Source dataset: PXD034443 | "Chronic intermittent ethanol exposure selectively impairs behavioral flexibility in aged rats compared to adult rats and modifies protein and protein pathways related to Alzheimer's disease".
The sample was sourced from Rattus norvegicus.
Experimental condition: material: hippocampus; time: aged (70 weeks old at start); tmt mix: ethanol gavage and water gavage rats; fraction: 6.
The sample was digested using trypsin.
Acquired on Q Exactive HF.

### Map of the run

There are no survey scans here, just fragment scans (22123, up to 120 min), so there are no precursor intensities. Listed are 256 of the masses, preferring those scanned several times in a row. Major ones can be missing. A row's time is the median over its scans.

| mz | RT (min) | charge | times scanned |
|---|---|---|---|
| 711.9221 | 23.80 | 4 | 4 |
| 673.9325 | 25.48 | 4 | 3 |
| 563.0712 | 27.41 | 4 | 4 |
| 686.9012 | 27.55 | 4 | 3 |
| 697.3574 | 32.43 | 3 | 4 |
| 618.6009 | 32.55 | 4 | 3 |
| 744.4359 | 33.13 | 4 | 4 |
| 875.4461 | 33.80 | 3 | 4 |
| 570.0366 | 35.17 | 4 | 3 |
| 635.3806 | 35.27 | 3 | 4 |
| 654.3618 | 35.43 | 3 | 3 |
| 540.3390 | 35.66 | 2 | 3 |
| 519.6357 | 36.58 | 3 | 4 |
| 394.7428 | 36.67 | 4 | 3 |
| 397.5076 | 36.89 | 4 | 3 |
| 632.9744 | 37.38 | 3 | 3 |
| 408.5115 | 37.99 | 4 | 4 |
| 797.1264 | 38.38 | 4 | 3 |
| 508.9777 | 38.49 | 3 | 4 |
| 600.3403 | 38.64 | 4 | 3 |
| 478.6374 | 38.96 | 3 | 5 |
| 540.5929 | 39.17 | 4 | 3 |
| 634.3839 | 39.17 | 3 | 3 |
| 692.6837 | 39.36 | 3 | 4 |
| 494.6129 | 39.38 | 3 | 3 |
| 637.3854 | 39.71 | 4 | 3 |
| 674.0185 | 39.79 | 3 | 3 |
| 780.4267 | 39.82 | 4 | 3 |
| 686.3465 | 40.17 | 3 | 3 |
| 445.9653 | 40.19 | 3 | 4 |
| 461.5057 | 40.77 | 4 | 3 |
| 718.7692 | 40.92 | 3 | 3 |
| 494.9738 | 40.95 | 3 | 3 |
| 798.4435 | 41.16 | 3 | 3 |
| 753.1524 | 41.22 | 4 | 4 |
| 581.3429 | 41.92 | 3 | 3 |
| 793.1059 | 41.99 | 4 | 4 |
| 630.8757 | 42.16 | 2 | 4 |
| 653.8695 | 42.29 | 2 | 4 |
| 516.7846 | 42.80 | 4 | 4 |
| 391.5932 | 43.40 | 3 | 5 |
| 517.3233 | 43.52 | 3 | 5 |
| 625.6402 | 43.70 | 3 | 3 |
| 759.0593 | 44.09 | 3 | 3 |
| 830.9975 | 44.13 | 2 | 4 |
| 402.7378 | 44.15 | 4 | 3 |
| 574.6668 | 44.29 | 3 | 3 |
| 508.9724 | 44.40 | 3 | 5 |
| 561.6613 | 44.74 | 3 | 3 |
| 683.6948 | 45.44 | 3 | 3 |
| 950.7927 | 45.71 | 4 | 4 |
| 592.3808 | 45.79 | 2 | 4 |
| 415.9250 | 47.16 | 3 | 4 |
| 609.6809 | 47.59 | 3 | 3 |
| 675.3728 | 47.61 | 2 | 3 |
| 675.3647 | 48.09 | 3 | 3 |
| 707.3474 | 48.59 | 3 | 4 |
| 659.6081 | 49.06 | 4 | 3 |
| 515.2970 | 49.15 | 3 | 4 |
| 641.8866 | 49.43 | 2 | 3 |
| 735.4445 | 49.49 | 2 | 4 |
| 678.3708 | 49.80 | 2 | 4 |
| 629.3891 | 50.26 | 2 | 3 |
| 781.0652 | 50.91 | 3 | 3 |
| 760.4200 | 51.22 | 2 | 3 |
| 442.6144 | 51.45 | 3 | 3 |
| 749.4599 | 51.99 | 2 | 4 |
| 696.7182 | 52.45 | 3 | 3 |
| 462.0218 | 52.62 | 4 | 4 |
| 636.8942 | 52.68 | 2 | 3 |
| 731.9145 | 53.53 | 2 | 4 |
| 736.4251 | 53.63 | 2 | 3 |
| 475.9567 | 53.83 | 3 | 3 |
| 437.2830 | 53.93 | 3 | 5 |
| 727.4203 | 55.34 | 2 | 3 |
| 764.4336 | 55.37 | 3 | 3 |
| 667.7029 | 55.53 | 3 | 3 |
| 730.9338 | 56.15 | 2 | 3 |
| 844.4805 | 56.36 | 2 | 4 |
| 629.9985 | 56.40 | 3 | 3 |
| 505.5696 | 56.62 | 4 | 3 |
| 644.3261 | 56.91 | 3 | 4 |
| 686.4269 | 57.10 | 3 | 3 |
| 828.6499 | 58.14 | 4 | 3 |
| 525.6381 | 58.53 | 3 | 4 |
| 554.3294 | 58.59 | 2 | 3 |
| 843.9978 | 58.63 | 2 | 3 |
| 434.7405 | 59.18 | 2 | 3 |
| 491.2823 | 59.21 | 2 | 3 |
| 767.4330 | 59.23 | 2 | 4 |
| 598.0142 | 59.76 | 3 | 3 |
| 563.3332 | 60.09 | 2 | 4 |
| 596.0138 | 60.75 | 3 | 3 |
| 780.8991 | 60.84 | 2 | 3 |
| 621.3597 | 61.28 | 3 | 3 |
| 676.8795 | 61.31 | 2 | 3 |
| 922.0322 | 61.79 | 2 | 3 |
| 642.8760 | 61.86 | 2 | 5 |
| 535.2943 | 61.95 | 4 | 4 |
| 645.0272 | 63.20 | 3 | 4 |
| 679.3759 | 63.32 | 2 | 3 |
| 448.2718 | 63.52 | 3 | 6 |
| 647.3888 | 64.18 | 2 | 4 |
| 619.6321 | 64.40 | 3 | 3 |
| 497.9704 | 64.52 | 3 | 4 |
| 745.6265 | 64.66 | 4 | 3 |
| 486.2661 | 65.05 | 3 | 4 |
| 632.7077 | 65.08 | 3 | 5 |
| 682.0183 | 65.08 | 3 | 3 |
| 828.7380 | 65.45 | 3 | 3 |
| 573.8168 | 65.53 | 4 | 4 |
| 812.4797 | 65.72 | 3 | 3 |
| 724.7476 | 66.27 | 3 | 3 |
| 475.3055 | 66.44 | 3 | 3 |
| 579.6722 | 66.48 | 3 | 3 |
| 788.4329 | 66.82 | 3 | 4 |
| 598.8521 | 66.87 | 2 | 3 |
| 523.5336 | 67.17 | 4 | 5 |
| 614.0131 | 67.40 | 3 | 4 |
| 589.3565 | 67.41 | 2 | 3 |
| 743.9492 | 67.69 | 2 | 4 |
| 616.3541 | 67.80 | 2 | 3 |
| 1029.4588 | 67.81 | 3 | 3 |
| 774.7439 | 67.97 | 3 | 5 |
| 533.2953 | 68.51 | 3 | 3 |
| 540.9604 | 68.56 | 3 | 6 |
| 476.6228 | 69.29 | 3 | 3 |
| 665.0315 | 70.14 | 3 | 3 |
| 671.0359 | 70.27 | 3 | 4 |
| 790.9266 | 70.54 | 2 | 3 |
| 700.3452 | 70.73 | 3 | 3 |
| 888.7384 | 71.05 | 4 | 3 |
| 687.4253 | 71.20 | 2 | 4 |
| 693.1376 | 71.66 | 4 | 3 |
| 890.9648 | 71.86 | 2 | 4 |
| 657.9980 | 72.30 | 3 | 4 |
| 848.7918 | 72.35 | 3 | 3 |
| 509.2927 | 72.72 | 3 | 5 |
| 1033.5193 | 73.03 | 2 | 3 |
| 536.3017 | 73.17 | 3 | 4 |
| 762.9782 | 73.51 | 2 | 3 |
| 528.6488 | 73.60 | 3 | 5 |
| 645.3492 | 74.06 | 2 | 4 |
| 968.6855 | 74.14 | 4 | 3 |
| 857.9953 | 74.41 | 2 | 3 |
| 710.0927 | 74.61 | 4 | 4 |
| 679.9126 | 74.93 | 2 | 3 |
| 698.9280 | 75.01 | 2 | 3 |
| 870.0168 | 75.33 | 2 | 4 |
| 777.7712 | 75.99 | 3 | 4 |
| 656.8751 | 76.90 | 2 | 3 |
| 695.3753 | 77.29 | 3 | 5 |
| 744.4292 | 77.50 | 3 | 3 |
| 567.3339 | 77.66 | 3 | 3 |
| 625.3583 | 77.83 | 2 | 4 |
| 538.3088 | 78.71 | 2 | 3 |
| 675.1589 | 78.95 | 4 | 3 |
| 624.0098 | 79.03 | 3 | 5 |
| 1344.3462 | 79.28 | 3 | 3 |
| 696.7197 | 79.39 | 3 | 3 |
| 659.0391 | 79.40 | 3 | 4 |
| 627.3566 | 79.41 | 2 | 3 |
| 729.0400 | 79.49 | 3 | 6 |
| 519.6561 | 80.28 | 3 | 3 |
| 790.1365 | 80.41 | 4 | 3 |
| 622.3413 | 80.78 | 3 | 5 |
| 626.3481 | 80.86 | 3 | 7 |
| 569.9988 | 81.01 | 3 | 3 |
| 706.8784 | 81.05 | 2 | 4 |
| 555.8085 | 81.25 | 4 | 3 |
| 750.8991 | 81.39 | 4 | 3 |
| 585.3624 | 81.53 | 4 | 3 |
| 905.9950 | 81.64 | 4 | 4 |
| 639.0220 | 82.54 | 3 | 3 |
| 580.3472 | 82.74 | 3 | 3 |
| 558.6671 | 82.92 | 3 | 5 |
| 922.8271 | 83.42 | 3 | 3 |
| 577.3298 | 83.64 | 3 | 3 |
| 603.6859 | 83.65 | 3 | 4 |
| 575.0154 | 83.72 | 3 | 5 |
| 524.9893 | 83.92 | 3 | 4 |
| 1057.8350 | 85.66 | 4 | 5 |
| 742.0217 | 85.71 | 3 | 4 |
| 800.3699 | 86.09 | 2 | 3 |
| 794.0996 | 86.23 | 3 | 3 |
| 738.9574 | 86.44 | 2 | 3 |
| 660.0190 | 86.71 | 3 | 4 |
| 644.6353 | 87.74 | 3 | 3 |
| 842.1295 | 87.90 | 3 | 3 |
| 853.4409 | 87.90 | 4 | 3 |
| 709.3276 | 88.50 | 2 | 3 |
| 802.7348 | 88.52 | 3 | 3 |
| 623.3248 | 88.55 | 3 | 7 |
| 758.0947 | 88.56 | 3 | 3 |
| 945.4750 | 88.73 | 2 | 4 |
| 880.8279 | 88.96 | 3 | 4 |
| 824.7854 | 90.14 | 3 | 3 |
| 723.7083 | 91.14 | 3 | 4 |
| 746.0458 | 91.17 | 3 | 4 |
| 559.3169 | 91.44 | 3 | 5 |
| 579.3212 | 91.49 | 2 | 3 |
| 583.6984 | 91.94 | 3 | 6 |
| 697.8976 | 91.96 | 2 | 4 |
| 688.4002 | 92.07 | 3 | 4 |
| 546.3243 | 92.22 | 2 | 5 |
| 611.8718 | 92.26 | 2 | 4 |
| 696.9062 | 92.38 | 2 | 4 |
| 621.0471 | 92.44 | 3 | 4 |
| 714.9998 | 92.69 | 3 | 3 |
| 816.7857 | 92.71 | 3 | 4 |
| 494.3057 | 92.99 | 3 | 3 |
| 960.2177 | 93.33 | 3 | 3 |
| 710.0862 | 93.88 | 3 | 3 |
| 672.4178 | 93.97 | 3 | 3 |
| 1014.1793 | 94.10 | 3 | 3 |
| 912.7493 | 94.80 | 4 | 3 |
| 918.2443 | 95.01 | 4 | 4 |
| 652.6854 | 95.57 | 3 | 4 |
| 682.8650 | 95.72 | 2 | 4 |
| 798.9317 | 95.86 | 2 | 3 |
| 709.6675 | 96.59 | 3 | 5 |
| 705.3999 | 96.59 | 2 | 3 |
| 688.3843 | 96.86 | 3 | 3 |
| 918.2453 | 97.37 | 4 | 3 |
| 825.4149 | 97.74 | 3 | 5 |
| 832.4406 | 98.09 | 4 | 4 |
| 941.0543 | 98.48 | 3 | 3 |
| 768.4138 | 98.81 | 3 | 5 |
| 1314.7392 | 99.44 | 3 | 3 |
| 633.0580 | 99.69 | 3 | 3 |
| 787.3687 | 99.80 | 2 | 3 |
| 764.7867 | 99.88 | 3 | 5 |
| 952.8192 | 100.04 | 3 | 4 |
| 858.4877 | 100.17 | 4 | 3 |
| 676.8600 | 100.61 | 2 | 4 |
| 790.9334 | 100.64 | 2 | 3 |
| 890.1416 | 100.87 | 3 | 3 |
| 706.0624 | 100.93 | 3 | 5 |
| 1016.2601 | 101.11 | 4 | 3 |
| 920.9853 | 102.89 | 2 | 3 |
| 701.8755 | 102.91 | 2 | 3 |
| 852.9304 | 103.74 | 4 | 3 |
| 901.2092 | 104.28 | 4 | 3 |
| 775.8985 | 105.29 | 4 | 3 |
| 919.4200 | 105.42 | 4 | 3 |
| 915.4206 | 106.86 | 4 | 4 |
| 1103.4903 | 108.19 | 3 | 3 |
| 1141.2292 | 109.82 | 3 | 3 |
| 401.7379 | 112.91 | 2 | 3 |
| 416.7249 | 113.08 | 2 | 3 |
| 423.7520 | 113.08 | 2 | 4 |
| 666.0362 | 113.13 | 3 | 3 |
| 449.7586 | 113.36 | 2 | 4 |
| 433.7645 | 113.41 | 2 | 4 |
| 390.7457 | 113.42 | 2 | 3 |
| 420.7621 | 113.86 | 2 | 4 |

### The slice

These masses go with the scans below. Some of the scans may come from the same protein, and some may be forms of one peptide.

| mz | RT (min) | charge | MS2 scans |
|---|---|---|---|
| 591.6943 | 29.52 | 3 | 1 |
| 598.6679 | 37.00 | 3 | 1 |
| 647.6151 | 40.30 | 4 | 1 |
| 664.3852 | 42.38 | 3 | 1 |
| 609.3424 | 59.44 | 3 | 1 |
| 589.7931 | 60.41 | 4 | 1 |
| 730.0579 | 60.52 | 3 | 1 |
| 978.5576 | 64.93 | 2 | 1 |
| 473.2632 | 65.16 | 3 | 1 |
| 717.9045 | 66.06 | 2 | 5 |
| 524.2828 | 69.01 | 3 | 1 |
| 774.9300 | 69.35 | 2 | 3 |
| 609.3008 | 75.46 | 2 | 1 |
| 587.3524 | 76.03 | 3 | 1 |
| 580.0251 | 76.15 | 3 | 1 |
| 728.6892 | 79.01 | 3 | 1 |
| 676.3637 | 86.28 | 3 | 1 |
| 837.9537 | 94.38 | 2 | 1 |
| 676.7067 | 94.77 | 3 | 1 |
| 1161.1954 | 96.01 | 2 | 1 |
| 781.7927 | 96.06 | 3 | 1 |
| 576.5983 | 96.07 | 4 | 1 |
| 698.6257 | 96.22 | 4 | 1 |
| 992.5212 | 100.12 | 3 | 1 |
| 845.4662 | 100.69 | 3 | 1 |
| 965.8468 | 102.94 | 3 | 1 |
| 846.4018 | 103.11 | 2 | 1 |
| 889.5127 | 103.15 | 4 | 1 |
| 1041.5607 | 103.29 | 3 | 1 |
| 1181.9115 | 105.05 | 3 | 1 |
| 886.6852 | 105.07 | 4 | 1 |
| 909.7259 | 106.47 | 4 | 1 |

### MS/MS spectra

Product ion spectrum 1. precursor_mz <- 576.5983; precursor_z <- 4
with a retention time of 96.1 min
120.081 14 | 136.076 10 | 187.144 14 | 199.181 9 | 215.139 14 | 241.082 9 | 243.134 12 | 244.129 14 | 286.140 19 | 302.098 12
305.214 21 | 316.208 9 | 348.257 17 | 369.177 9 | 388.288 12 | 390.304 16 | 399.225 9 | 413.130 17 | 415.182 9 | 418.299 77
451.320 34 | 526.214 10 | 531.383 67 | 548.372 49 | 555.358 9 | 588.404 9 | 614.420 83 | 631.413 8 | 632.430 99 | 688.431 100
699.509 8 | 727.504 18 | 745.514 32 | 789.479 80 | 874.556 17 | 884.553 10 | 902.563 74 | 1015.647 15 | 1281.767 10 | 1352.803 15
Interpreted peaks:
451.320,y1
548.372,y2
631.413,y3
316.208,y3^2
688.431,y4
789.479,y5
902.563,y6
1015.647,y7
418.299,b1
531.383,b2
632.430,b3
745.514,b4
874.556,b5
884.553,y6-H2O
614.420,b3-H2O
727.504,b4-H2O
390.304,a1
187.144,int(IT-CO)
215.139,int(IT)
243.134,int(LE)
286.140,int(GDL)
302.098,int(EGD)
399.225,int(GDLI)
415.182,int(EGDL)
305.214,whole tag
Likeliest peptide: [TMTpro]-IITLEEGDLILTGT[Dehydrated]PK[TMTpro] (prob. 90%)

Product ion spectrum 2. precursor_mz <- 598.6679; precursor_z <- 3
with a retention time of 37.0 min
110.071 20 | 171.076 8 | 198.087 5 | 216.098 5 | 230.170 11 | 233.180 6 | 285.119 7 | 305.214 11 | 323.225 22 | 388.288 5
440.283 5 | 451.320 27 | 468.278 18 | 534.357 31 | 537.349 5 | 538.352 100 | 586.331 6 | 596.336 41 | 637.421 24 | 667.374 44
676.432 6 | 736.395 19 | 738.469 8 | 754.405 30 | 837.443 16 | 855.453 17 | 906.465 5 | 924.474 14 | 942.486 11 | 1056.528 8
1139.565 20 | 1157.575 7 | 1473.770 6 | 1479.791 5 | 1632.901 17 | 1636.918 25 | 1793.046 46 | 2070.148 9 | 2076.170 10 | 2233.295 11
Interpreted peaks:
451.320,y1
538.352,y2
637.421,y3
738.469,y4
468.278,b1
596.336,b2
667.374,b3
754.405,b4
855.453,b5
942.486,b6
1056.528,b7
1157.575,b8
736.395,b4-H2O
837.443,b5-H2O
924.474,b6-H2O
1139.565,b8-H2O
440.283,a1
198.087,int(NT-H2O)
216.098,int(NT)
305.214,whole tag
Likeliest peptide: [TMTpro]-YQASTSNTVSK[TMTpro] (prob. 99%)

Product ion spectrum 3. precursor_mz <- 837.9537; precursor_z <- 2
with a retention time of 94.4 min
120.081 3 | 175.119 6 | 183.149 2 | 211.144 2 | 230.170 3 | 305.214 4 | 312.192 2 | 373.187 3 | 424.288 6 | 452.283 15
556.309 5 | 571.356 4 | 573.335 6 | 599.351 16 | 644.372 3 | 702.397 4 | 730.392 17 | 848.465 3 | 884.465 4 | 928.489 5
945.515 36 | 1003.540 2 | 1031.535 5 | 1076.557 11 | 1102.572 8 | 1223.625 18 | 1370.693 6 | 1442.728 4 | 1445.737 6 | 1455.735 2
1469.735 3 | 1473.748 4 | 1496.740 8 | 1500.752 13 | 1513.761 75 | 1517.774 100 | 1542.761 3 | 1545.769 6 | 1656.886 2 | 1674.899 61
Interpreted peaks:
175.119,y1
573.335,y5
644.372,y6
848.465,y8
945.515,y9
1076.557,y10
1223.625,y11
452.283,b1
599.351,b2
730.392,b3
884.465,b5
1031.535,b6
1102.572,b7
556.309,y5-NH3
928.489,y9-NH3
424.288,a1
571.356,a2
702.397,a3
1003.540,a6
1674.899,precursor
312.192,int(PLT)
373.187,int(PGFA)
120.081,imm F
305.214,whole tag
Likeliest peptide: [TMTpro]-FFMPGFAPLTSR (prob. 99%)

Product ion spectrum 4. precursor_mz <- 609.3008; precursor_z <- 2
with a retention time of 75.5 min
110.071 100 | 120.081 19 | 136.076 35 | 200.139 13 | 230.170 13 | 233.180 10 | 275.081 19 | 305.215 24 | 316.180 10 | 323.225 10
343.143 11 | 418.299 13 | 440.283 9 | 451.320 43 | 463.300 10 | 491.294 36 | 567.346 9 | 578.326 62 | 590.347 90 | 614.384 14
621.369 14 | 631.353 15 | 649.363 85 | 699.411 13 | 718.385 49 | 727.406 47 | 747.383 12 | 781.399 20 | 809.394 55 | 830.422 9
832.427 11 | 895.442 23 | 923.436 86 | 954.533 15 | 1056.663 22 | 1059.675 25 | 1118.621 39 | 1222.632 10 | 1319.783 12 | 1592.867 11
Interpreted peaks:
491.294,b1
578.326,b2
649.363,b3
809.394,b4
923.436,b5
631.353,b3-H2O
463.300,a1
621.369,a3
781.399,a4
895.442,a5
136.076,imm Y
305.215,whole tag
Likeliest peptide: [TMTpro]-WSAC[Carbamidomethyl]NIY (prob. 90%)

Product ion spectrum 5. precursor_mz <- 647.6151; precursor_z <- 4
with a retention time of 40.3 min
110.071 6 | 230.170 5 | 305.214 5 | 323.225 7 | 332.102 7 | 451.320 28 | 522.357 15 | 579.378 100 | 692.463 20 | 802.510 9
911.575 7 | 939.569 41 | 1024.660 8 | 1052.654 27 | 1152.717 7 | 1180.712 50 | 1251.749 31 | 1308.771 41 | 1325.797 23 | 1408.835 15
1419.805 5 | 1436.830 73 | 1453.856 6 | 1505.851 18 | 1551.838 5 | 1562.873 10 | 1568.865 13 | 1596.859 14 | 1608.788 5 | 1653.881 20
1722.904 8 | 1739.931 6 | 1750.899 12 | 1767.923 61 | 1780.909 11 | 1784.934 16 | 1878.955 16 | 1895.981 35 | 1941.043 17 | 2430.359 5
Interpreted peaks:
451.320,y1
522.357,y2
579.378,y3
692.463,y4
802.510,b4
939.569,b5
1052.654,b6
1180.712,b7
1251.749,b8
1308.771,b9
1436.830,b10
1596.859,b11
1653.881,b12
1767.923,b13
1895.981,b14
1419.805,b10-NH3
1750.899,b13-NH3
1878.955,b14-NH3
911.575,a5
1024.660,a6
1152.717,a7
1408.835,a10
1568.865,a11
1739.931,a13
332.102,int(C[Carbamidomethyl]GN)
110.071,imm H
305.214,whole tag
Likeliest peptide: [TMTpro]-REIVHIQAGQC[Carbamidomethyl]GNQIGAK[TMTpro] (prob. 50%) or [TMTpro]-REIVHLQAGQC[Carbamidomethyl]GNQIGAK[TMTpro] (prob. 50%)
The I/L forms fit the peaks equally well.

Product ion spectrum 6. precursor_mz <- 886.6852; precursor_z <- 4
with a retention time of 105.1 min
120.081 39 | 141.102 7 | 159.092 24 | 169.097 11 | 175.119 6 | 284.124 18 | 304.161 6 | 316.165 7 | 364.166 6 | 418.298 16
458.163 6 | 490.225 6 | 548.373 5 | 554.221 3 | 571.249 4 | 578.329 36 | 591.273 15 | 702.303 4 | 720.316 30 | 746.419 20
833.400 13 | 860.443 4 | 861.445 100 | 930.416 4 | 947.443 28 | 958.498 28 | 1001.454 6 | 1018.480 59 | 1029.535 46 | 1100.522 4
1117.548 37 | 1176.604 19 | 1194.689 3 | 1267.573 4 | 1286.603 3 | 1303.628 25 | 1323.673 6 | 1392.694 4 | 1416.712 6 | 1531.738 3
Interpreted peaks:
175.119,y1
304.161,y2
490.225,y4
591.273,y5
720.316,y6
833.400,y7
947.443,y8
1018.480,y9
1117.548,y10
1303.628,y11
1416.712,y12
1531.738,y13
418.298,b1
578.329,b2
746.419,b4
861.445,b5
958.498,b6
1029.535,b7
1176.604,b8
1323.673,b9
702.303,y6-H2O
930.416,y8-NH3
1001.454,y9-NH3
1100.522,y10-NH3
1286.603,y11-NH3
1392.694,b10-H2O
141.102,int(PA-CO)
169.097,int(PA)
284.124,int(PAD)
316.165,int(PAF)
458.163,int(NNND)
120.081,imm F
159.092,imm W
Likeliest peptide: [TMTpro]-IC[Carbamidomethyl]PADPAFFSFINNNDLWVANIETGEER (prob. 99%)

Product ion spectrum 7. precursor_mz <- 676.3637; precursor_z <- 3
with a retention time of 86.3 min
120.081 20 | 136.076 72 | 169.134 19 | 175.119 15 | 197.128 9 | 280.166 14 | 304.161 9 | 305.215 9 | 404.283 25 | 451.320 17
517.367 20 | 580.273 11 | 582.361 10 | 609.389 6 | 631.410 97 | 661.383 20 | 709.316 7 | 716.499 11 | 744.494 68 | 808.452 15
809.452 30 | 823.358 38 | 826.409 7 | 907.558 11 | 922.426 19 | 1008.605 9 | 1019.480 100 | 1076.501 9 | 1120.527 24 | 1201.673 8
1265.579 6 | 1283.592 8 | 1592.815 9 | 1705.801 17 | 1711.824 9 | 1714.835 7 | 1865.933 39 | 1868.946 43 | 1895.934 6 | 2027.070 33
Interpreted peaks:
175.119,y1
304.161,y2
580.273,y4
709.316,y5
823.358,y6
922.426,y7
1019.480,y8
1120.527,y9
1283.592,y10
404.283,b1
517.367,b2
631.410,b3
744.494,b4
907.558,b5
1008.605,b6
1265.579,y10-H2O
716.499,a4
2027.070,precursor
169.134,int(PV-CO)
197.128,int(PV)
120.081,imm F
136.076,imm Y
305.215,whole tag
Likeliest peptide: [TMTpro]-VLNLYTPVNEFEER (prob. 99%)

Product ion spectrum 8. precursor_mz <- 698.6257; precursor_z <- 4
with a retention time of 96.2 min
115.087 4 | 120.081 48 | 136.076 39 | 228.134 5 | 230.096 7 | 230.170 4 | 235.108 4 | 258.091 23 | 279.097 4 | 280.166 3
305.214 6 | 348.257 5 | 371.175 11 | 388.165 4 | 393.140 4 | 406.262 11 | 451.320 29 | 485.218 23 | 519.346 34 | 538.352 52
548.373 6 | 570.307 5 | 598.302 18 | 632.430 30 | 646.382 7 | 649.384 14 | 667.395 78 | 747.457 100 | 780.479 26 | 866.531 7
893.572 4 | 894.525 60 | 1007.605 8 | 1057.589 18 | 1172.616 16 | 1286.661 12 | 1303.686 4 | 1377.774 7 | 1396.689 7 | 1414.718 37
Interpreted peaks:
451.320,y1
538.352,y2
667.395,y3
780.479,y4
1007.605,y6
1377.774,y9
406.262,b1
519.346,b2
632.430,b3
747.457,b4
894.525,b5
1057.589,b6
1172.616,b7
1286.661,b8
1414.718,b9
649.384,y3-H2O
866.531,a5
228.134,int(IN)
230.096,int(PC[Carbamidomethyl]-CO)
258.091,int(PC[Carbamidomethyl])
279.097,int(YD)
371.175,int(PC[Carbamidomethyl]I)
388.165,int(C[Carbamidomethyl]IN)
393.140,int(YDN)
485.218,int(PC[Carbamidomethyl]IN)
598.302,int(PC[Carbamidomethyl]INL)
120.081,imm F
136.076,imm Y
305.214,whole tag
Likeliest peptide: [TMTpro]-TLIDFYDNQPC[Carbamidomethyl]INLIESK[TMTpro] (prob. 99%)

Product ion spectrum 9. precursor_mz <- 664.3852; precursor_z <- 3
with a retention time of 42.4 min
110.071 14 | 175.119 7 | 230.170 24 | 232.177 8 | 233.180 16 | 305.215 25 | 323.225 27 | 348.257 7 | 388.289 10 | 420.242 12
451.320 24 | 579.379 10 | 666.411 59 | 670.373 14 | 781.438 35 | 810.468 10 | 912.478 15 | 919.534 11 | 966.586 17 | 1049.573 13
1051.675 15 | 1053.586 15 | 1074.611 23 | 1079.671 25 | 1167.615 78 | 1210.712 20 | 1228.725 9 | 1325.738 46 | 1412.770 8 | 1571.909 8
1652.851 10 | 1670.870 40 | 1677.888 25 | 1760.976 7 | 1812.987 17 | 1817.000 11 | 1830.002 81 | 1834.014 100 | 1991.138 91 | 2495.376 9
Interpreted peaks:
451.320,y1
579.379,y3
666.411,y4
781.438,y5
912.478,y6
1571.909,y9
420.242,b1
966.586,b3
1079.671,b4
1210.712,b5
1325.738,b6
1412.770,b7
1051.675,a4
1991.138,precursor
305.215,whole tag
Likeliest peptide: [TMTpro]-DK[TMTpro]NLMN[Deamidated]SGAK[TMTpro] (prob. 99%)

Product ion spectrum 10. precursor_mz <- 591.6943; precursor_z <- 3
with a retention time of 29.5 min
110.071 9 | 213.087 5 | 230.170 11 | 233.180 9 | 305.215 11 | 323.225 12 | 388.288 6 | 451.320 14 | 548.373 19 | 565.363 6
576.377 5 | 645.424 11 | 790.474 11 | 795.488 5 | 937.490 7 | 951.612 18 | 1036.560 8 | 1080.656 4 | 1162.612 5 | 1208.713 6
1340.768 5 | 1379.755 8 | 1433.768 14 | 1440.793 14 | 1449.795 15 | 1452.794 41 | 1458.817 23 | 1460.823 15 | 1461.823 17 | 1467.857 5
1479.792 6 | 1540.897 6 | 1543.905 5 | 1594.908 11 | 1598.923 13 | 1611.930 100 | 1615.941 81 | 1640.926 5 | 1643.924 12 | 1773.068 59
Interpreted peaks:
451.320,y1
565.363,y2
937.490,y5
1036.560,y6
951.612,b3
1080.656,b4
1208.713,b5
1773.068,precursor
305.215,whole tag
Likeliest peptide: [TMTpro]-K[TMTpro]VDEQNK[TMTpro] (prob. 90%)

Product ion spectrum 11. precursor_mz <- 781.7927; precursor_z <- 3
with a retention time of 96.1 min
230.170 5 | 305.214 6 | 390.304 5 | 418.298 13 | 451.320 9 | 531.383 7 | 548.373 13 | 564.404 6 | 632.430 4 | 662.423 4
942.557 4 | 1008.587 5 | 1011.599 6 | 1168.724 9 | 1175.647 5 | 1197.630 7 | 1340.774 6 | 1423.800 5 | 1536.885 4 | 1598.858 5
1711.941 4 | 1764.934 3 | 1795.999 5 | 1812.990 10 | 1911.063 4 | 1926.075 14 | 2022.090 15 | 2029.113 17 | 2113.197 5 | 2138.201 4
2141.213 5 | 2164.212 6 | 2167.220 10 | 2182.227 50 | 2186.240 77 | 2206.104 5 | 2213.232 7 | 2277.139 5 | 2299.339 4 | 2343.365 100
Against scan 1, this peptide measures about 39.99 Da heavier. Shared peaks include that scan's b1, b2, b3, y1 and y2.
Interpreted peaks:
451.320,y1
548.373,y2
1340.774,y10
1598.858,y12
1711.941,y13
1812.990,y14
1926.075,y15
418.298,b1
531.383,b2
632.430,b3
1197.630,b8
1423.800,b10
1536.885,b11
1795.999,b14
390.304,a1
2343.365,precursor
305.214,whole tag
Likeliest peptide: [TMTpro]-IITLEEGDLILTGTPK[TMTpro] with a sodium ion in place of a proton (+21.982 Da); the site is not settled (prob. 90%)

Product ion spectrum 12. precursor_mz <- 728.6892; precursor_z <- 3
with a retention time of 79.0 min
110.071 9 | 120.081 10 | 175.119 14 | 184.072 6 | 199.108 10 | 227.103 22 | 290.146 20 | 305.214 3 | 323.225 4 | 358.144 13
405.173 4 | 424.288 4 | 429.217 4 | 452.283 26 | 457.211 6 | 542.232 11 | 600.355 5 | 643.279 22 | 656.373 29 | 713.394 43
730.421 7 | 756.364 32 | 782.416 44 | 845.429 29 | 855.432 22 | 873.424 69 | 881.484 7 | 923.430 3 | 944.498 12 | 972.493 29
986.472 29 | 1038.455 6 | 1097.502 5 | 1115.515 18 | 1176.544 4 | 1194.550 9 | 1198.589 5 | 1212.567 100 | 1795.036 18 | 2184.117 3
Interpreted peaks:
175.119,y1
290.146,y2
405.173,y3
542.232,y4
643.279,y5
756.364,y6
855.432,y7
986.472,y8
1115.515,y9
1212.567,y10
452.283,b1
656.373,b3
713.394,b4
873.424,b5
972.493,b6
1198.589,b8
1097.502,y9-H2O
1194.550,y10-H2O
424.288,a1
845.429,a5
944.498,a6
199.108,int(PE-CO)
227.103,int(PE)
358.144,int(PEM)
457.211,int(VPEM)
110.071,imm H
120.081,imm F
305.214,whole tag
Likeliest peptide: [TMTpro]-FFGGC[Carbamidomethyl]VPEMVLTHDDR (prob. 99%)

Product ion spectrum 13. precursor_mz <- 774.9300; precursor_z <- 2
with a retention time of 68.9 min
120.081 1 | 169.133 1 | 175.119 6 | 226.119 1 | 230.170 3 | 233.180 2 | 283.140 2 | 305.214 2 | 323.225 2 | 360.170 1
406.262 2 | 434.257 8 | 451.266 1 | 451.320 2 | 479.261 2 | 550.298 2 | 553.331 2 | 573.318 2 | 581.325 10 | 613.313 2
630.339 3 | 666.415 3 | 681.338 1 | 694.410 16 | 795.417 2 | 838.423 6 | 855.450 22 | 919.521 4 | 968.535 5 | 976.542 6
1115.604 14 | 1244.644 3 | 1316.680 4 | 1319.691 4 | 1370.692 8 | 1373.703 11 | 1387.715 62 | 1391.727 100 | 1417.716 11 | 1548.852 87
Interpreted peaks:
175.119,y1
573.318,y5
630.339,y6
855.450,y8
968.535,y9
1115.604,y10
434.257,b1
581.325,b2
694.410,b3
919.521,b5
976.542,b6
360.170,y3-NH3
613.313,y6-NH3
838.423,y8-NH3
406.262,a1
553.331,a2
666.415,a3
1548.852,precursor
283.140,int(PQG)
479.261,int(PQGPV)
550.298,int(PQGPVA)
120.081,imm F
305.214,whole tag
Likeliest peptide: [TMTpro]-EFLPQGPVAMR (prob. 99%)

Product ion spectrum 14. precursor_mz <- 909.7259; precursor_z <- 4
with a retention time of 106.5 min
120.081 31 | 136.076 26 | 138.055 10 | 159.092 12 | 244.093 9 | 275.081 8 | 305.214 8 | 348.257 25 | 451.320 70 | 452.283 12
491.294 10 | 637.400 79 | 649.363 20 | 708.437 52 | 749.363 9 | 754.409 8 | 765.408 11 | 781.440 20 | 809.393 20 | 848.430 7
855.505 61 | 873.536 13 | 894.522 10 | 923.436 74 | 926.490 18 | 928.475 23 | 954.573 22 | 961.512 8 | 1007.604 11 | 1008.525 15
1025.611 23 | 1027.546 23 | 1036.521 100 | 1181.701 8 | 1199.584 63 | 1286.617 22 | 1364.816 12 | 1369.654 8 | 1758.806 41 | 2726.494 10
Against scan 4, the neutral mass is about 2418.29 Da heavier. The peaks in common include scan 4's b1, b3, b4 and b5.
Interpreted peaks:
451.320,y1
637.400,y2
708.437,y3
855.505,y4
954.573,y5
1025.611,y6
1181.701,y8
491.294,b1
649.363,b3
809.393,b4
923.436,b5
1036.521,b6
1199.584,b7
1286.617,b8
1758.806,b12
1369.654,b9-H2O
1008.525,a6
244.093,int(NE)
275.081,int(C[Carbamidomethyl]N)
120.081,imm F
136.076,imm Y
159.092,imm W
305.214,whole tag
Likeliest peptide: [TMTpro]-WSAC[Carbamidomethyl]NIYSTQNEVAAALAEAGVAVFAWK[TMTpro] (prob. 99%)

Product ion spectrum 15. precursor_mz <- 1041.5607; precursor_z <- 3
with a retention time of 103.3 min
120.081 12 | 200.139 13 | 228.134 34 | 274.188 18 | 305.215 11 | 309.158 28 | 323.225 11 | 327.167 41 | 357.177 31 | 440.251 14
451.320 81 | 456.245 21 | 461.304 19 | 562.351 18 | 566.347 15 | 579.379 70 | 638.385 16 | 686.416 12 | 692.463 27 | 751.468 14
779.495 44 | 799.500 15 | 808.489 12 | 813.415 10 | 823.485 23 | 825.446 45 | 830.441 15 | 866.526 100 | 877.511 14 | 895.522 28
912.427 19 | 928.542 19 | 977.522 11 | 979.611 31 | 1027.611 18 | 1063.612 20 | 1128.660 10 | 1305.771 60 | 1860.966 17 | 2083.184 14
Interpreted peaks:
451.320,y1
579.379,y2
692.463,y3
779.495,y4
866.526,y5
979.611,y6
1305.771,y9
895.522,y13^2
228.134,b2
357.177,b3
456.245,b4
830.441,b7
562.351,y2-NH3
813.415,b7-NH3
200.139,a2
309.158,int(PTQ-H2O)
327.167,int(PTQ)
440.251,int(LPTQ)
120.081,imm F
305.215,whole tag
Likeliest peptide: NLEVLNFFNNQIEELPTQISSLQK[TMTpro] (prob. 99%)

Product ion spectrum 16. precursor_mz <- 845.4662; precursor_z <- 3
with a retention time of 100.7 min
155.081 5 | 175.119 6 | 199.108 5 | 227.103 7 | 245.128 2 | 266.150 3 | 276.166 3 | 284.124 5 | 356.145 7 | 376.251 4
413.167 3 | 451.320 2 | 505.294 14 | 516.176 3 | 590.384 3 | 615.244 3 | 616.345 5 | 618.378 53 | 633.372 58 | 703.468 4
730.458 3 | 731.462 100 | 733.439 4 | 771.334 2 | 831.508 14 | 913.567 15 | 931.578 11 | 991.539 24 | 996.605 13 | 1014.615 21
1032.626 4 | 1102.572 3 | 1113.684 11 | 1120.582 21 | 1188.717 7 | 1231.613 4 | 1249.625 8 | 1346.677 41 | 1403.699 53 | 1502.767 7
Interpreted peaks:
175.119,y1
276.166,y2
633.372,y5
831.508,y7
991.539,y8
1120.582,y9
1249.625,y10
1346.677,y11
1403.699,y12
1502.767,y13
376.251,b1
505.294,b2
618.378,b3
731.462,b4
931.578,b6
1032.626,b7
1188.717,b9
616.345,y5-NH3
1102.572,y9-H2O
1231.613,y10-H2O
913.567,b6-H2O
1014.615,b7-H2O
1113.684,b8-H2O
590.384,a3
703.468,a4
155.081,int(GP)
199.108,int(PE-CO)
227.103,int(PE)
245.128,int(PF)
284.124,int(GPE)
356.145,int(PEE)
413.167,int(GPEE)
516.176,int(PEEC[Carbamidomethyl])
615.244,int(PEEC[Carbamidomethyl]V)
Likeliest peptide: [TMTpro]-AELLISTVGPEEC[Carbamidomethyl]VVPFLTR (prob. 99%)

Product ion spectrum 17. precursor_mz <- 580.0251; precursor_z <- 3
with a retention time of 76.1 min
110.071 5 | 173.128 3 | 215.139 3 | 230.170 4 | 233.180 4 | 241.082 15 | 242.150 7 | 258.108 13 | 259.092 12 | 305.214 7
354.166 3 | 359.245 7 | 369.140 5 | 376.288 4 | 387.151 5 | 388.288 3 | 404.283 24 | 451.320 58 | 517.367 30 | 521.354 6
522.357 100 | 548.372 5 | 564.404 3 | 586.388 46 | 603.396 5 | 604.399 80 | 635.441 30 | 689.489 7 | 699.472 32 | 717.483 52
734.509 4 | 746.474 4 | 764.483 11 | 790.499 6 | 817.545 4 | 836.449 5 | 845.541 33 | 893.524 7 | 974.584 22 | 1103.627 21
Interpreted peaks:
451.320,y1
522.357,y2
635.441,y3
764.483,y4
893.524,y5
404.283,b1
517.367,b2
604.399,b3
717.483,b4
845.541,b5
974.584,b6
1103.627,b7
746.474,y4-H2O
586.388,b3-H2O
699.472,b4-H2O
376.288,a1
689.489,a4
817.545,a5
241.082,int(EE-H2O)
242.150,int(LQ)
258.108,int(QE)
259.092,int(EE)
369.140,int(QEE-H2O)
387.151,int(QEE)
305.214,whole tag
Likeliest peptide: [TMTpro]-VLSLQEEIAK[TMTpro] (prob. 99%)

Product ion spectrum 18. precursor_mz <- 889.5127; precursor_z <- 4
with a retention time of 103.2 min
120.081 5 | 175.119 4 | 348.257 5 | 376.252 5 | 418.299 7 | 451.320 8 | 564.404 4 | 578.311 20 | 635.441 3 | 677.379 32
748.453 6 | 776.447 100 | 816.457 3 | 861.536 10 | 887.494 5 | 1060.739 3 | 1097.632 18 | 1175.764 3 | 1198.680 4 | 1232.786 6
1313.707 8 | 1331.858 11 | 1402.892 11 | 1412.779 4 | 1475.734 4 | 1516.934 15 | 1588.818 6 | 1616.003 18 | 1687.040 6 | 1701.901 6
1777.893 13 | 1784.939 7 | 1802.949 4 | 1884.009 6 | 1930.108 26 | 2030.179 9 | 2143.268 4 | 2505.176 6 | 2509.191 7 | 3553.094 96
Interpreted peaks:
175.119,y1
816.457,y7
887.494,y8
1097.632,y10
1198.680,y11
1313.707,y12
1412.779,y13
418.299,b1
1060.739,b4
1175.764,b5
1232.786,b6
1331.858,b7
1402.892,b8
1516.934,b9
1616.003,b10
1687.040,b11
2030.179,b14
2143.268,b15
Likeliest peptide: [TMTpro]-IPLK[TMTpro]DGVANVAEDVLVDTPIALVQVSDR (prob. 99%)

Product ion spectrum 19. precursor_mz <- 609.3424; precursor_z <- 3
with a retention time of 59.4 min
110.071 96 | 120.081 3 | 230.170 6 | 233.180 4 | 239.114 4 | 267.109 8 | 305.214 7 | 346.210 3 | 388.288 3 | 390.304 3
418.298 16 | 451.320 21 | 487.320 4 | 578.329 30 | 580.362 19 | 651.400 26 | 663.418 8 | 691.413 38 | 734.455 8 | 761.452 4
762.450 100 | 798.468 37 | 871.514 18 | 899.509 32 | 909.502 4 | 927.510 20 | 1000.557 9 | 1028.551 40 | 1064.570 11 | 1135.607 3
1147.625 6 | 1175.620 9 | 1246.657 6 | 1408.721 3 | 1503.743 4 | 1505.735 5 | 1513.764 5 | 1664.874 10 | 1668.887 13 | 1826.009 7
Interpreted peaks:
451.320,y1
580.362,y2
651.400,y3
798.468,y4
927.510,y5
1064.570,y6
1135.607,y7
1408.721,y9
418.298,b1
578.329,b2
691.413,b3
762.450,b4
899.509,b5
1028.551,b6
1175.620,b7
1246.657,b8
909.502,y5-H2O
390.304,a1
663.418,a3
734.455,a4
871.514,a5
1000.557,a6
1147.625,a7
1826.009,precursor
239.114,int(HE-CO)
267.109,int(HE)
110.071,imm H
120.081,imm F
305.214,whole tag
Likeliest peptide: [TMTpro]-IC[Carbamidomethyl]LAHEFAEK[TMTpro] (prob. 99%)

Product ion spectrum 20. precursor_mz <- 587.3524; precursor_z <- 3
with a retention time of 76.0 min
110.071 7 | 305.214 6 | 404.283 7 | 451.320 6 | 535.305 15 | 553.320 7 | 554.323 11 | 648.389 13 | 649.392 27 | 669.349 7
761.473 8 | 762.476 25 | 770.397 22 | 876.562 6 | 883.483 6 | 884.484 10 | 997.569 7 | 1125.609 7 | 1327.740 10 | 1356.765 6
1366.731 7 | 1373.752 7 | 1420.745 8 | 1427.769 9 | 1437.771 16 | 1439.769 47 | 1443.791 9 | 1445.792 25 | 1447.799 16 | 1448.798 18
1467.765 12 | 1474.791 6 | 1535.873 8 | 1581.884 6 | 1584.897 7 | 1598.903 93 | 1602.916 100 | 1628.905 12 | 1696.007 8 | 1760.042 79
Interpreted peaks: none made
Likeliest peptide: unidentified

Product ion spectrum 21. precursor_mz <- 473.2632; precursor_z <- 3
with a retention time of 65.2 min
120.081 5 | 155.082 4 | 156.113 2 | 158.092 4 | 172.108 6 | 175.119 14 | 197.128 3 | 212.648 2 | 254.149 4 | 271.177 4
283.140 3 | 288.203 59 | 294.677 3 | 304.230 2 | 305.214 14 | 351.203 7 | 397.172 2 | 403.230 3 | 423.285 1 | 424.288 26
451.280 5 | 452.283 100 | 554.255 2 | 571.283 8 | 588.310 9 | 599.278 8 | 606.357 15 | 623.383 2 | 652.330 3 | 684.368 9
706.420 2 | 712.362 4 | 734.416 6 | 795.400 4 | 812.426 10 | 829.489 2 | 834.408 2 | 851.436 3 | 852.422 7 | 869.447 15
Interpreted peaks:
175.119,y1
288.203,y2
403.230,y3
571.283,y5
684.368,y6
812.426,y7
869.447,y8
452.283,b1
606.357,b3
734.416,b4
158.092,y1-NH3
271.177,y2-NH3
554.255,y5-NH3
795.400,y7-NH3
851.436,y8-H2O
852.422,y8-NH3
829.489,b5-H2O
424.288,a1
706.420,a4
155.082,int(PG)
283.140,int(PGQ)
397.172,int(LN[Ammonia-loss]AD)
120.081,imm F
305.214,whole tag
Likeliest peptide: [TMTpro]-FPGQLN[Ammonia-loss]ADLR (prob. 70%)

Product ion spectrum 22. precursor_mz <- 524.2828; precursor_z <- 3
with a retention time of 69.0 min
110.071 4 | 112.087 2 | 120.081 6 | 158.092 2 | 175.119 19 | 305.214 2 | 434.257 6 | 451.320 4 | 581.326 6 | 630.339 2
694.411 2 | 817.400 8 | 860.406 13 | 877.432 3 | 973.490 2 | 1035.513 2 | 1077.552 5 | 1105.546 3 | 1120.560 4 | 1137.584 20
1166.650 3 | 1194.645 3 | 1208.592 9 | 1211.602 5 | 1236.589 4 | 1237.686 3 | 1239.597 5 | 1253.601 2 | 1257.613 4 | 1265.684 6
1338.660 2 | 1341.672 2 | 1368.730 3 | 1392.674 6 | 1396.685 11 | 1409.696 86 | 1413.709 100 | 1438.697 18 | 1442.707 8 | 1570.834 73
Interpreted peaks: none made
Likeliest peptide: no confident match

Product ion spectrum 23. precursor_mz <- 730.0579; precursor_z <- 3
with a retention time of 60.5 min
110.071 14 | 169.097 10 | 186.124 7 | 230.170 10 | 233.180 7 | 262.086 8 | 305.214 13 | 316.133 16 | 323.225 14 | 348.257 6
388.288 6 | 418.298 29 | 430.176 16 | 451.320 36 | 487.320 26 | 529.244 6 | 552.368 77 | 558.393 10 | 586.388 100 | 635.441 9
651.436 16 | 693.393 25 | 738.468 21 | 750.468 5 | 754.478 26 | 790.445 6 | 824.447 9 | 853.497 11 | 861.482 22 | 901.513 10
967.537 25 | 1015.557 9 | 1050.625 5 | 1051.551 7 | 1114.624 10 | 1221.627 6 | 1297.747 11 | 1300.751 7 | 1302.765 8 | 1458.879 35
Interpreted peaks: none made
Likeliest peptide: no reliable match

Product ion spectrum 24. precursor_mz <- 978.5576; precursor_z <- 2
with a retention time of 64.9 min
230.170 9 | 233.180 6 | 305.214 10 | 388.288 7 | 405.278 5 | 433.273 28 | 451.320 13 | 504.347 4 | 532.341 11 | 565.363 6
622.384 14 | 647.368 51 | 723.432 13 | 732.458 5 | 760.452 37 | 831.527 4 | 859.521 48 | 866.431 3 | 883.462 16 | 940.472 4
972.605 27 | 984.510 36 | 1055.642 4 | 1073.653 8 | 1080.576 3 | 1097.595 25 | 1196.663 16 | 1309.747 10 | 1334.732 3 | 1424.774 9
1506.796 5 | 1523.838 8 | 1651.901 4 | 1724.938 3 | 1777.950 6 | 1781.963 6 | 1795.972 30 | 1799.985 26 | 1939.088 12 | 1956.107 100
Interpreted peaks:
451.320,y1
565.363,y2
622.384,y3
723.432,y4
883.462,y5
984.510,y6
1097.595,y7
1196.663,y8
1309.747,y9
1424.774,y10
1523.838,y11
433.273,b1
532.341,b2
647.368,b3
760.452,b4
859.521,b5
972.605,b6
1073.653,b7
1334.732,b9
866.431,y5-NH3
1080.576,y7-NH3
1055.642,b7-H2O
405.278,a1
504.347,a2
732.458,a4
831.527,a5
1956.107,precursor
305.214,whole tag
Likeliest peptide: [TMTpro]-QVDIVITC[Carbamidomethyl]TGNK[TMTpro] (prob. 99%)

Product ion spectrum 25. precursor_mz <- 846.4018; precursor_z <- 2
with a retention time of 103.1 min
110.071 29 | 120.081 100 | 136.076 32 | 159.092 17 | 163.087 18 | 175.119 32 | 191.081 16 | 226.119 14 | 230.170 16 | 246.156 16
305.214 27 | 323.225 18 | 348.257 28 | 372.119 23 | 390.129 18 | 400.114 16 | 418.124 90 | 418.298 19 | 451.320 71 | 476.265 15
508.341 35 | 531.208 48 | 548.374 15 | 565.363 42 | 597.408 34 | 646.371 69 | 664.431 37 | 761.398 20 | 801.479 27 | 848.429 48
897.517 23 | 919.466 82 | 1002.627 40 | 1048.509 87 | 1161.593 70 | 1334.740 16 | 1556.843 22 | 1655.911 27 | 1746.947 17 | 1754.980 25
Interpreted peaks: none made
Likeliest peptide: unknown

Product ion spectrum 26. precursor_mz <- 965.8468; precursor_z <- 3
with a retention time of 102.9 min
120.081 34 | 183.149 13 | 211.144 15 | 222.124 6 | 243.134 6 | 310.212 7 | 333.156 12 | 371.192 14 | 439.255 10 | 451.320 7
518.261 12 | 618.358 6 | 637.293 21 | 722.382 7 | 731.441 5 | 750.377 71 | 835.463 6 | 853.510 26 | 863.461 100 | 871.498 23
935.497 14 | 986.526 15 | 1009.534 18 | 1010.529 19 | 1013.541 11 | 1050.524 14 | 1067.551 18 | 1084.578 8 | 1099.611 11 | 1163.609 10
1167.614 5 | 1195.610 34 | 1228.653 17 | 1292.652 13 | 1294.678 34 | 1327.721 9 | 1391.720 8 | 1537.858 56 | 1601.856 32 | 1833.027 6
Interpreted peaks:
618.358,y5
731.441,y6
935.497,y8
1050.524,y9
1163.609,y10
1292.652,y11
1601.856,y14
637.293,b3
750.377,b4
863.461,b5
1010.529,b6
1067.551,b7
1195.610,b8
1294.678,b9
1391.720,b10
871.498,y8-CH4SO
986.526,y9-CH4SO
1099.611,y10-CH4SO
1228.653,y11-CH4SO
1327.721,y12-CH4SO
1537.858,y14-CH4SO
722.382,a4
835.463,a5
1167.614,a8
183.149,int(PL-CO)
211.144,int(PL)
243.134,int(EI)
310.212,int(VPL)
333.156,int(FGQ)
439.255,int(PLVE)
120.081,imm F
Likeliest peptide: [TMTpro]-DGC[Carbamidomethyl]LLFGQVPLVEIDGM[Oxidation]LLTQTR (prob. 99%)

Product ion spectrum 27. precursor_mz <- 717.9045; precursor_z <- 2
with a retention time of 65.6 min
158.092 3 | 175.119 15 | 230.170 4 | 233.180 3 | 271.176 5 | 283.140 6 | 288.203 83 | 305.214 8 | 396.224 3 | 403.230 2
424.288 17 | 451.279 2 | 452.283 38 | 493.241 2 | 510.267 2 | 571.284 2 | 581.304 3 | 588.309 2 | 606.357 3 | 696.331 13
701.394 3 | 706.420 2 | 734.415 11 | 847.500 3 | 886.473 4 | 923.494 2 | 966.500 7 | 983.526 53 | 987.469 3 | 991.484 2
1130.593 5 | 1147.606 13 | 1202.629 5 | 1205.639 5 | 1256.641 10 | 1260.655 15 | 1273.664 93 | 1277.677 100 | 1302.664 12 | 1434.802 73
Interpreted peaks:
175.119,y1
288.203,y2
403.230,y3
588.309,y5
701.394,y6
886.473,y8
983.526,y9
452.283,b1
606.357,b3
734.415,b4
847.500,b5
1147.606,b8
158.092,y1-NH3
271.176,y2-NH3
571.284,y5-NH3
966.500,y9-NH3
424.288,a1
706.420,a4
1434.802,precursor
283.140,int(PGQ)
396.224,int(PGQL)
510.267,int(PGQLN)
581.304,int(PGQLNA)
305.214,whole tag
Likeliest peptide: [TMTpro]-FPGQLNADLR (prob. 99%)

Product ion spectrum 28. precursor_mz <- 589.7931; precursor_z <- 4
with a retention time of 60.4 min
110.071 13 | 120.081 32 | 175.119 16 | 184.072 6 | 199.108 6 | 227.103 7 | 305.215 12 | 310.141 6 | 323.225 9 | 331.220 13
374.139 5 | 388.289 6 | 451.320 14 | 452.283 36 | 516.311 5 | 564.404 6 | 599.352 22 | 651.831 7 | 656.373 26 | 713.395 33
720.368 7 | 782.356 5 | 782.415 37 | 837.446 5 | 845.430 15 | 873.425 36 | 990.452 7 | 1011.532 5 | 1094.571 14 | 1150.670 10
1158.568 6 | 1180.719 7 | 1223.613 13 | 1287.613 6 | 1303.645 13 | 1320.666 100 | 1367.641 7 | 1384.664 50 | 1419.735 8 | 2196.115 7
Compared with scan 12, this peptide measures about 172.10 Da heavier. Shared peaks include scan 12's b1, b3, b4, b5 and y1. Shifted by that mass: that scan's y8 to 1158.568 (y9 here), y9 to 1287.613 (y10 here), y10 to 1384.664 (y11 here).
Interpreted peaks:
175.119,y1
331.220,y2
1011.532,y8
1158.568,y9
1287.613,y10
1384.664,y11
452.283,b1
599.352,b2
656.373,b3
713.395,b4
873.425,b5
782.356,y6-NH3
1094.571,y9-CH4SO
1223.613,y10-CH4SO
1320.666,y11-CH4SO
1367.641,y11-NH3
1419.735,y12-CH4SO
845.430,a5
199.108,int(PE-CO)
227.103,int(PE)
374.139,int(PEM[Oxidation])
110.071,imm H
120.081,imm F
305.215,whole tag
Likeliest peptide: [TMTpro]-FFGGC[Carbamidomethyl]VPEM[Oxidation]VLTHDDRR (prob. 99%)

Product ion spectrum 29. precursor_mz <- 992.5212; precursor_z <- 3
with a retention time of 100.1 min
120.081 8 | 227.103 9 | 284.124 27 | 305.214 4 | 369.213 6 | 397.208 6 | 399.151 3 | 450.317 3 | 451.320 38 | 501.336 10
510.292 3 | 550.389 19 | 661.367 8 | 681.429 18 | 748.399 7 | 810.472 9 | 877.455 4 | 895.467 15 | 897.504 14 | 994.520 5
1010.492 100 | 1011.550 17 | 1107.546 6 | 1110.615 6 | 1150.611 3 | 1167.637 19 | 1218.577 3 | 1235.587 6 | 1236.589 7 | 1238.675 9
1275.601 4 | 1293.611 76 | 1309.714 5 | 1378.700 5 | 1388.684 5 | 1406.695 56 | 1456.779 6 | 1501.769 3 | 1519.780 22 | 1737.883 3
Interpreted peaks:
451.320,y1
550.389,y2
681.429,y3
810.472,y4
897.504,y5
1011.550,y6
1110.615,y7
1167.637,y8
1238.675,y9
1309.714,y10
1456.779,y11
501.336,b2
661.367,b3
748.399,b4
895.467,b5
1010.492,b6
1107.546,b7
1236.589,b8
1293.611,b9
1406.695,b10
1519.780,b11
1737.883,b13
994.520,y6-NH3
1150.611,y8-NH3
877.455,b5-H2O
1218.577,b8-H2O
1275.601,b9-H2O
1388.684,b10-H2O
1501.769,b11-H2O
1378.700,a10
227.103,int(PE)
284.124,int(PEG)
397.208,int(PEGL)
399.151,int(DPEG)
510.292,int(PEGLI)
120.081,imm F
305.214,whole tag
Likeliest peptide: [TMTpro]-PVC[Carbamidomethyl]SFDPEGLIFAAGVNSEMVK[TMTpro] (prob. 99%)

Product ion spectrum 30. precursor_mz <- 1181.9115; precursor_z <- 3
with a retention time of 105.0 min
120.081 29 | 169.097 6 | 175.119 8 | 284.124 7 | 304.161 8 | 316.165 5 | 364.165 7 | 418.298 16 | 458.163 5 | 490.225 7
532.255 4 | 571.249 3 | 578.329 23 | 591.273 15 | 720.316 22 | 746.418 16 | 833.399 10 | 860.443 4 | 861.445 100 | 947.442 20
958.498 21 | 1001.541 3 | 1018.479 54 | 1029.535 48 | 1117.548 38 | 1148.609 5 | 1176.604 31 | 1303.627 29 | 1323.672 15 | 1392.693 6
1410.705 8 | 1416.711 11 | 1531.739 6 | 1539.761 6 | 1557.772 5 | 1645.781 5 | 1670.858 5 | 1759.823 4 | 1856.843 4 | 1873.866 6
The same neutral mass as scan 6, at another charge and at about the same time. Shared peaks include scan 6's y6, y7, y8, y9, y10, y11, y12 and y13.
Interpreted peaks:
175.119,y1
304.161,y2
490.225,y4
591.273,y5
720.316,y6
833.399,y7
947.442,y8
1018.479,y9
1117.548,y10
1303.627,y11
1416.711,y12
1531.739,y13
1645.781,y14
1759.823,y15
1873.866,y16
418.298,b1
578.329,b2
746.418,b4
861.445,b5
958.498,b6
1029.535,b7
1176.604,b8
1323.672,b9
1410.705,b10
1557.772,b11
1670.858,b12
1856.843,y16-NH3
1392.693,b10-H2O
1539.761,b11-H2O
1001.541,a7
1148.609,a8
169.097,int(PA)
284.124,int(PAD)
316.165,int(PAF)
458.163,int(NNND)
120.081,imm F
Likeliest peptide: [TMTpro]-IC[Carbamidomethyl]PADPAFFSFINNNDLWVANIETGEER (prob. 99%)

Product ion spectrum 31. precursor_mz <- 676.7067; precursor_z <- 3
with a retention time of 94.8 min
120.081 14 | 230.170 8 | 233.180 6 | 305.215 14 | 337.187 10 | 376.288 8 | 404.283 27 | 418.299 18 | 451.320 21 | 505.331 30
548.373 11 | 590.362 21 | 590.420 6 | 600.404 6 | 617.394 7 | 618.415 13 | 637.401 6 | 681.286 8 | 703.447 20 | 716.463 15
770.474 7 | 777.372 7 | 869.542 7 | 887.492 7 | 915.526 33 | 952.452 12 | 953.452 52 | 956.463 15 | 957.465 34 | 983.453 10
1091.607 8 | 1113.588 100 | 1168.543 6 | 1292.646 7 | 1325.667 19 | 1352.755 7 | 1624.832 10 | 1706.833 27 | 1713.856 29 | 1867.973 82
Interpreted peaks:
451.320,y1
637.401,y2
1113.588,y6
1325.667,y8
1624.832,y10
404.283,b1
590.362,b2
703.447,b3
915.526,b5
1292.646,b8
376.288,a1
305.215,whole tag
Likeliest peptide: [TMTpro]-VWIPDPEEVWK[TMTpro], carrying a sodium ion in place of a proton (+21.982 Da) at an undetermined site (prob. 90%)

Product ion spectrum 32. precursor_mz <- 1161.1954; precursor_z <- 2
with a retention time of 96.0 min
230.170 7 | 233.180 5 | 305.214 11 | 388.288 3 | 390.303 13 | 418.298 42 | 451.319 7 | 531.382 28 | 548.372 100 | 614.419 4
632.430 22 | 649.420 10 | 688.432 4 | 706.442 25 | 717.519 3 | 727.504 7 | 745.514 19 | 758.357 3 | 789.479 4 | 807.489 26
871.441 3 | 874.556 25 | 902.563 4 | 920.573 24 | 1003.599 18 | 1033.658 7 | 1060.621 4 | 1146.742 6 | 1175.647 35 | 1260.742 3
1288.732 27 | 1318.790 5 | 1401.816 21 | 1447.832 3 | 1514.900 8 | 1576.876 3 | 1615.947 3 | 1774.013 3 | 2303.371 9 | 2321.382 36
Against scan 1, the neutral mass is about 18.01 Da heavier. Recurring here: scan 1's b1, b2, b3, b4, b5, y1 and y2. Shifted by that mass: that scan's y3 to 649.420, y4 to 706.442, y5 to 807.489, y6 to 920.573, y7 to 1033.658.
Interpreted peaks:
451.319,y1
548.372,y2
649.420,y3
706.442,y4
807.489,y5
920.573,y6
1033.658,y7
1146.742,y8
1318.790,y10
1447.832,y11
1576.876,y12
418.298,b1
531.382,b2
632.430,b3
745.514,b4
874.556,b5
1003.599,b6
1060.621,b7
1175.647,b8
1288.732,b9
1401.816,b10
1514.900,b11
1615.947,b12
1774.013,b14
688.432,y4-H2O
789.479,y5-H2O
902.563,y6-H2O
614.419,b3-H2O
727.504,b4-H2O
390.303,a1
717.519,a4
1260.742,a9
2321.382,precursor
305.214,whole tag
Likeliest peptide: [TMTpro]-IITLEEGDLILTGTPK[TMTpro] (prob. 99%)

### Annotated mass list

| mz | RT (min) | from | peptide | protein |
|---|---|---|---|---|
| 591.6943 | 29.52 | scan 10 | [TMTpro]-K[TMTpro]VDEQNK[TMTpro] | Myo5a |
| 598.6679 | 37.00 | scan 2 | [TMTpro]-YQASTSNTVSK[TMTpro] | Cavin2 |
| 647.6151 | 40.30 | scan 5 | [TMTpro]-REIVHIQAGQC[Carbamidomethyl]GNQIGAK[TMTpro] (I or L uncertain) | Tubb2a (or a close relative) |
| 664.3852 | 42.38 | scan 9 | [TMTpro]-DK[TMTpro]NLMN[Deamidated]SGAK[TMTpro] | Myo5a |
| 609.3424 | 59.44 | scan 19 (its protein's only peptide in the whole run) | [TMTpro]-IC[Carbamidomethyl]LAHEFAEK[TMTpro] | Gba2 (rests on one peptide) |
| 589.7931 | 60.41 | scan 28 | [TMTpro]-FFGGC[Carbamidomethyl]VPEM[Oxidation]VLTHDDRR | Mars1 |
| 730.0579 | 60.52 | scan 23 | unassigned | - |
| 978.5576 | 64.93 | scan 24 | [TMTpro]-QVDIVITC[Carbamidomethyl]TGNK[TMTpro] | a variant or close relative of Ahcyl1 |
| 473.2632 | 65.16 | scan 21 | [TMTpro]-FPGQLN[Ammonia-loss]ADLR (uncertain) | Tubb2a (or a close relative), if the peptide is right |
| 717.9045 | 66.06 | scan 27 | [TMTpro]-FPGQLNADLR | Tubb2a (or a close relative) |
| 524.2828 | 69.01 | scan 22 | unassigned | - |
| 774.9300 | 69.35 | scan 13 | [TMTpro]-EFLPQGPVAMR | Auh |
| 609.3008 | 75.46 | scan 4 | [TMTpro]-WSAC[Carbamidomethyl]NIY | Ahcyl1 |
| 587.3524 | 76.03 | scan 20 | unassigned | - |
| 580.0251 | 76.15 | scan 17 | [TMTpro]-VLSLQEEIAK[TMTpro] | Myo5a |
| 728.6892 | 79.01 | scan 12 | [TMTpro]-FFGGC[Carbamidomethyl]VPEMVLTHDDR | Mars1 |
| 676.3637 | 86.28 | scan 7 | [TMTpro]-VLNLYTPVNEFEER | Myo5a |
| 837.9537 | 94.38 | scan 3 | [TMTpro]-FFMPGFAPLTSR | Tubb2a (or a close relative) |
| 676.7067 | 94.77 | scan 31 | [TMTpro]-VWIPDPEEVWK[TMTpro] with a sodium ion in place of a proton (+21.982 Da) (unlocalised) | Myo5a |
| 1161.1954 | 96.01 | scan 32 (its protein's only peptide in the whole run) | [TMTpro]-IITLEEGDLILTGTPK[TMTpro] | Fahd1 (rests on one peptide) |
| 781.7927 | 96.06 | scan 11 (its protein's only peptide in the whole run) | [TMTpro]-IITLEEGDLILTGTPK[TMTpro] with a sodium ion in place of a proton (+21.982 Da); the site is not settled | Fahd1 (rests on one peptide) |
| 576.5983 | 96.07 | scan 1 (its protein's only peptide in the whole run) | [TMTpro]-IITLEEGDLILTGT[Dehydrated]PK[TMTpro] | Fahd1 (rests on one peptide) |
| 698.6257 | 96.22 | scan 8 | [TMTpro]-TLIDFYDNQPC[Carbamidomethyl]INLIESK[TMTpro] | Myo5a |
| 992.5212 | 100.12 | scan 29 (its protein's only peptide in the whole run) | [TMTpro]-PVC[Carbamidomethyl]SFDPEGLIFAAGVNSEMVK[TMTpro] | Wdr82 (rests on one peptide) |
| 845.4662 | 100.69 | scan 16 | [TMTpro]-AELLISTVGPEEC[Carbamidomethyl]VVPFLTR | Mars1 |
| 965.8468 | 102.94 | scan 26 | [TMTpro]-DGC[Carbamidomethyl]LLFGQVPLVEIDGM[Oxidation]LLTQTR | Gsta4 |
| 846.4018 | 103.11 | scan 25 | unassigned | - |
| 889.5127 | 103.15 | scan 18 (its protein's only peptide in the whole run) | [TMTpro]-IPLK[TMTpro]DGVANVAEDVLVDTPIALVQVSDR | Pcdh7 (rests on one peptide) |
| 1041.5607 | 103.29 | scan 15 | NLEVLNFFNNQIEELPTQISSLQK[TMTpro] | Rsu1 |
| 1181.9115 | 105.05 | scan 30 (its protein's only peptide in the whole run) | [TMTpro]-IC[Carbamidomethyl]PADPAFFSFINNNDLWVANIETGEER | Dpp9 (rests on one peptide) |
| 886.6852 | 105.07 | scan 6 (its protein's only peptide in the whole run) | [TMTpro]-IC[Carbamidomethyl]PADPAFFSFINNNDLWVANIETGEER | Dpp9 (rests on one peptide) |
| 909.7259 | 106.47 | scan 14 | [TMTpro]-WSAC[Carbamidomethyl]NIYSTQNEVAAALAEAGVAVFAWK[TMTpro] | Ahcyl1 |

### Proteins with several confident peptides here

- Scans 3, 5 and 27: 3 peptides of Tubulin beta-2A chain (Tubb2a, P85108). These scans cover residues 2-19, 242-251 and 265-276 of its 445 residues. Each could also come from a close relative. Scan 21 may belong here too.
- Scans 4, 14 and 24: 3 peptides of S-adenosylhomocysteine hydrolase-like protein 1 (Ahcyl1, B5DFN2) or of its close relatives.
- Scans 7, 8, 9, 10, 17 and 31: 6 peptides of Unconventional myosin-Va (Myo5a, Q9QYF3). These scans cover residues 13-23, 485-502, 935-941, 985-994, 1705-1714 and 1755-1768 of its 1828 residues.
- Scans 12, 16 and 28: 3 peptides of Methionine--tRNA ligase, cytoplasmic (Mars1, D3Z941). These scans cover residues 26-45 and 666-682 of its 979 residues.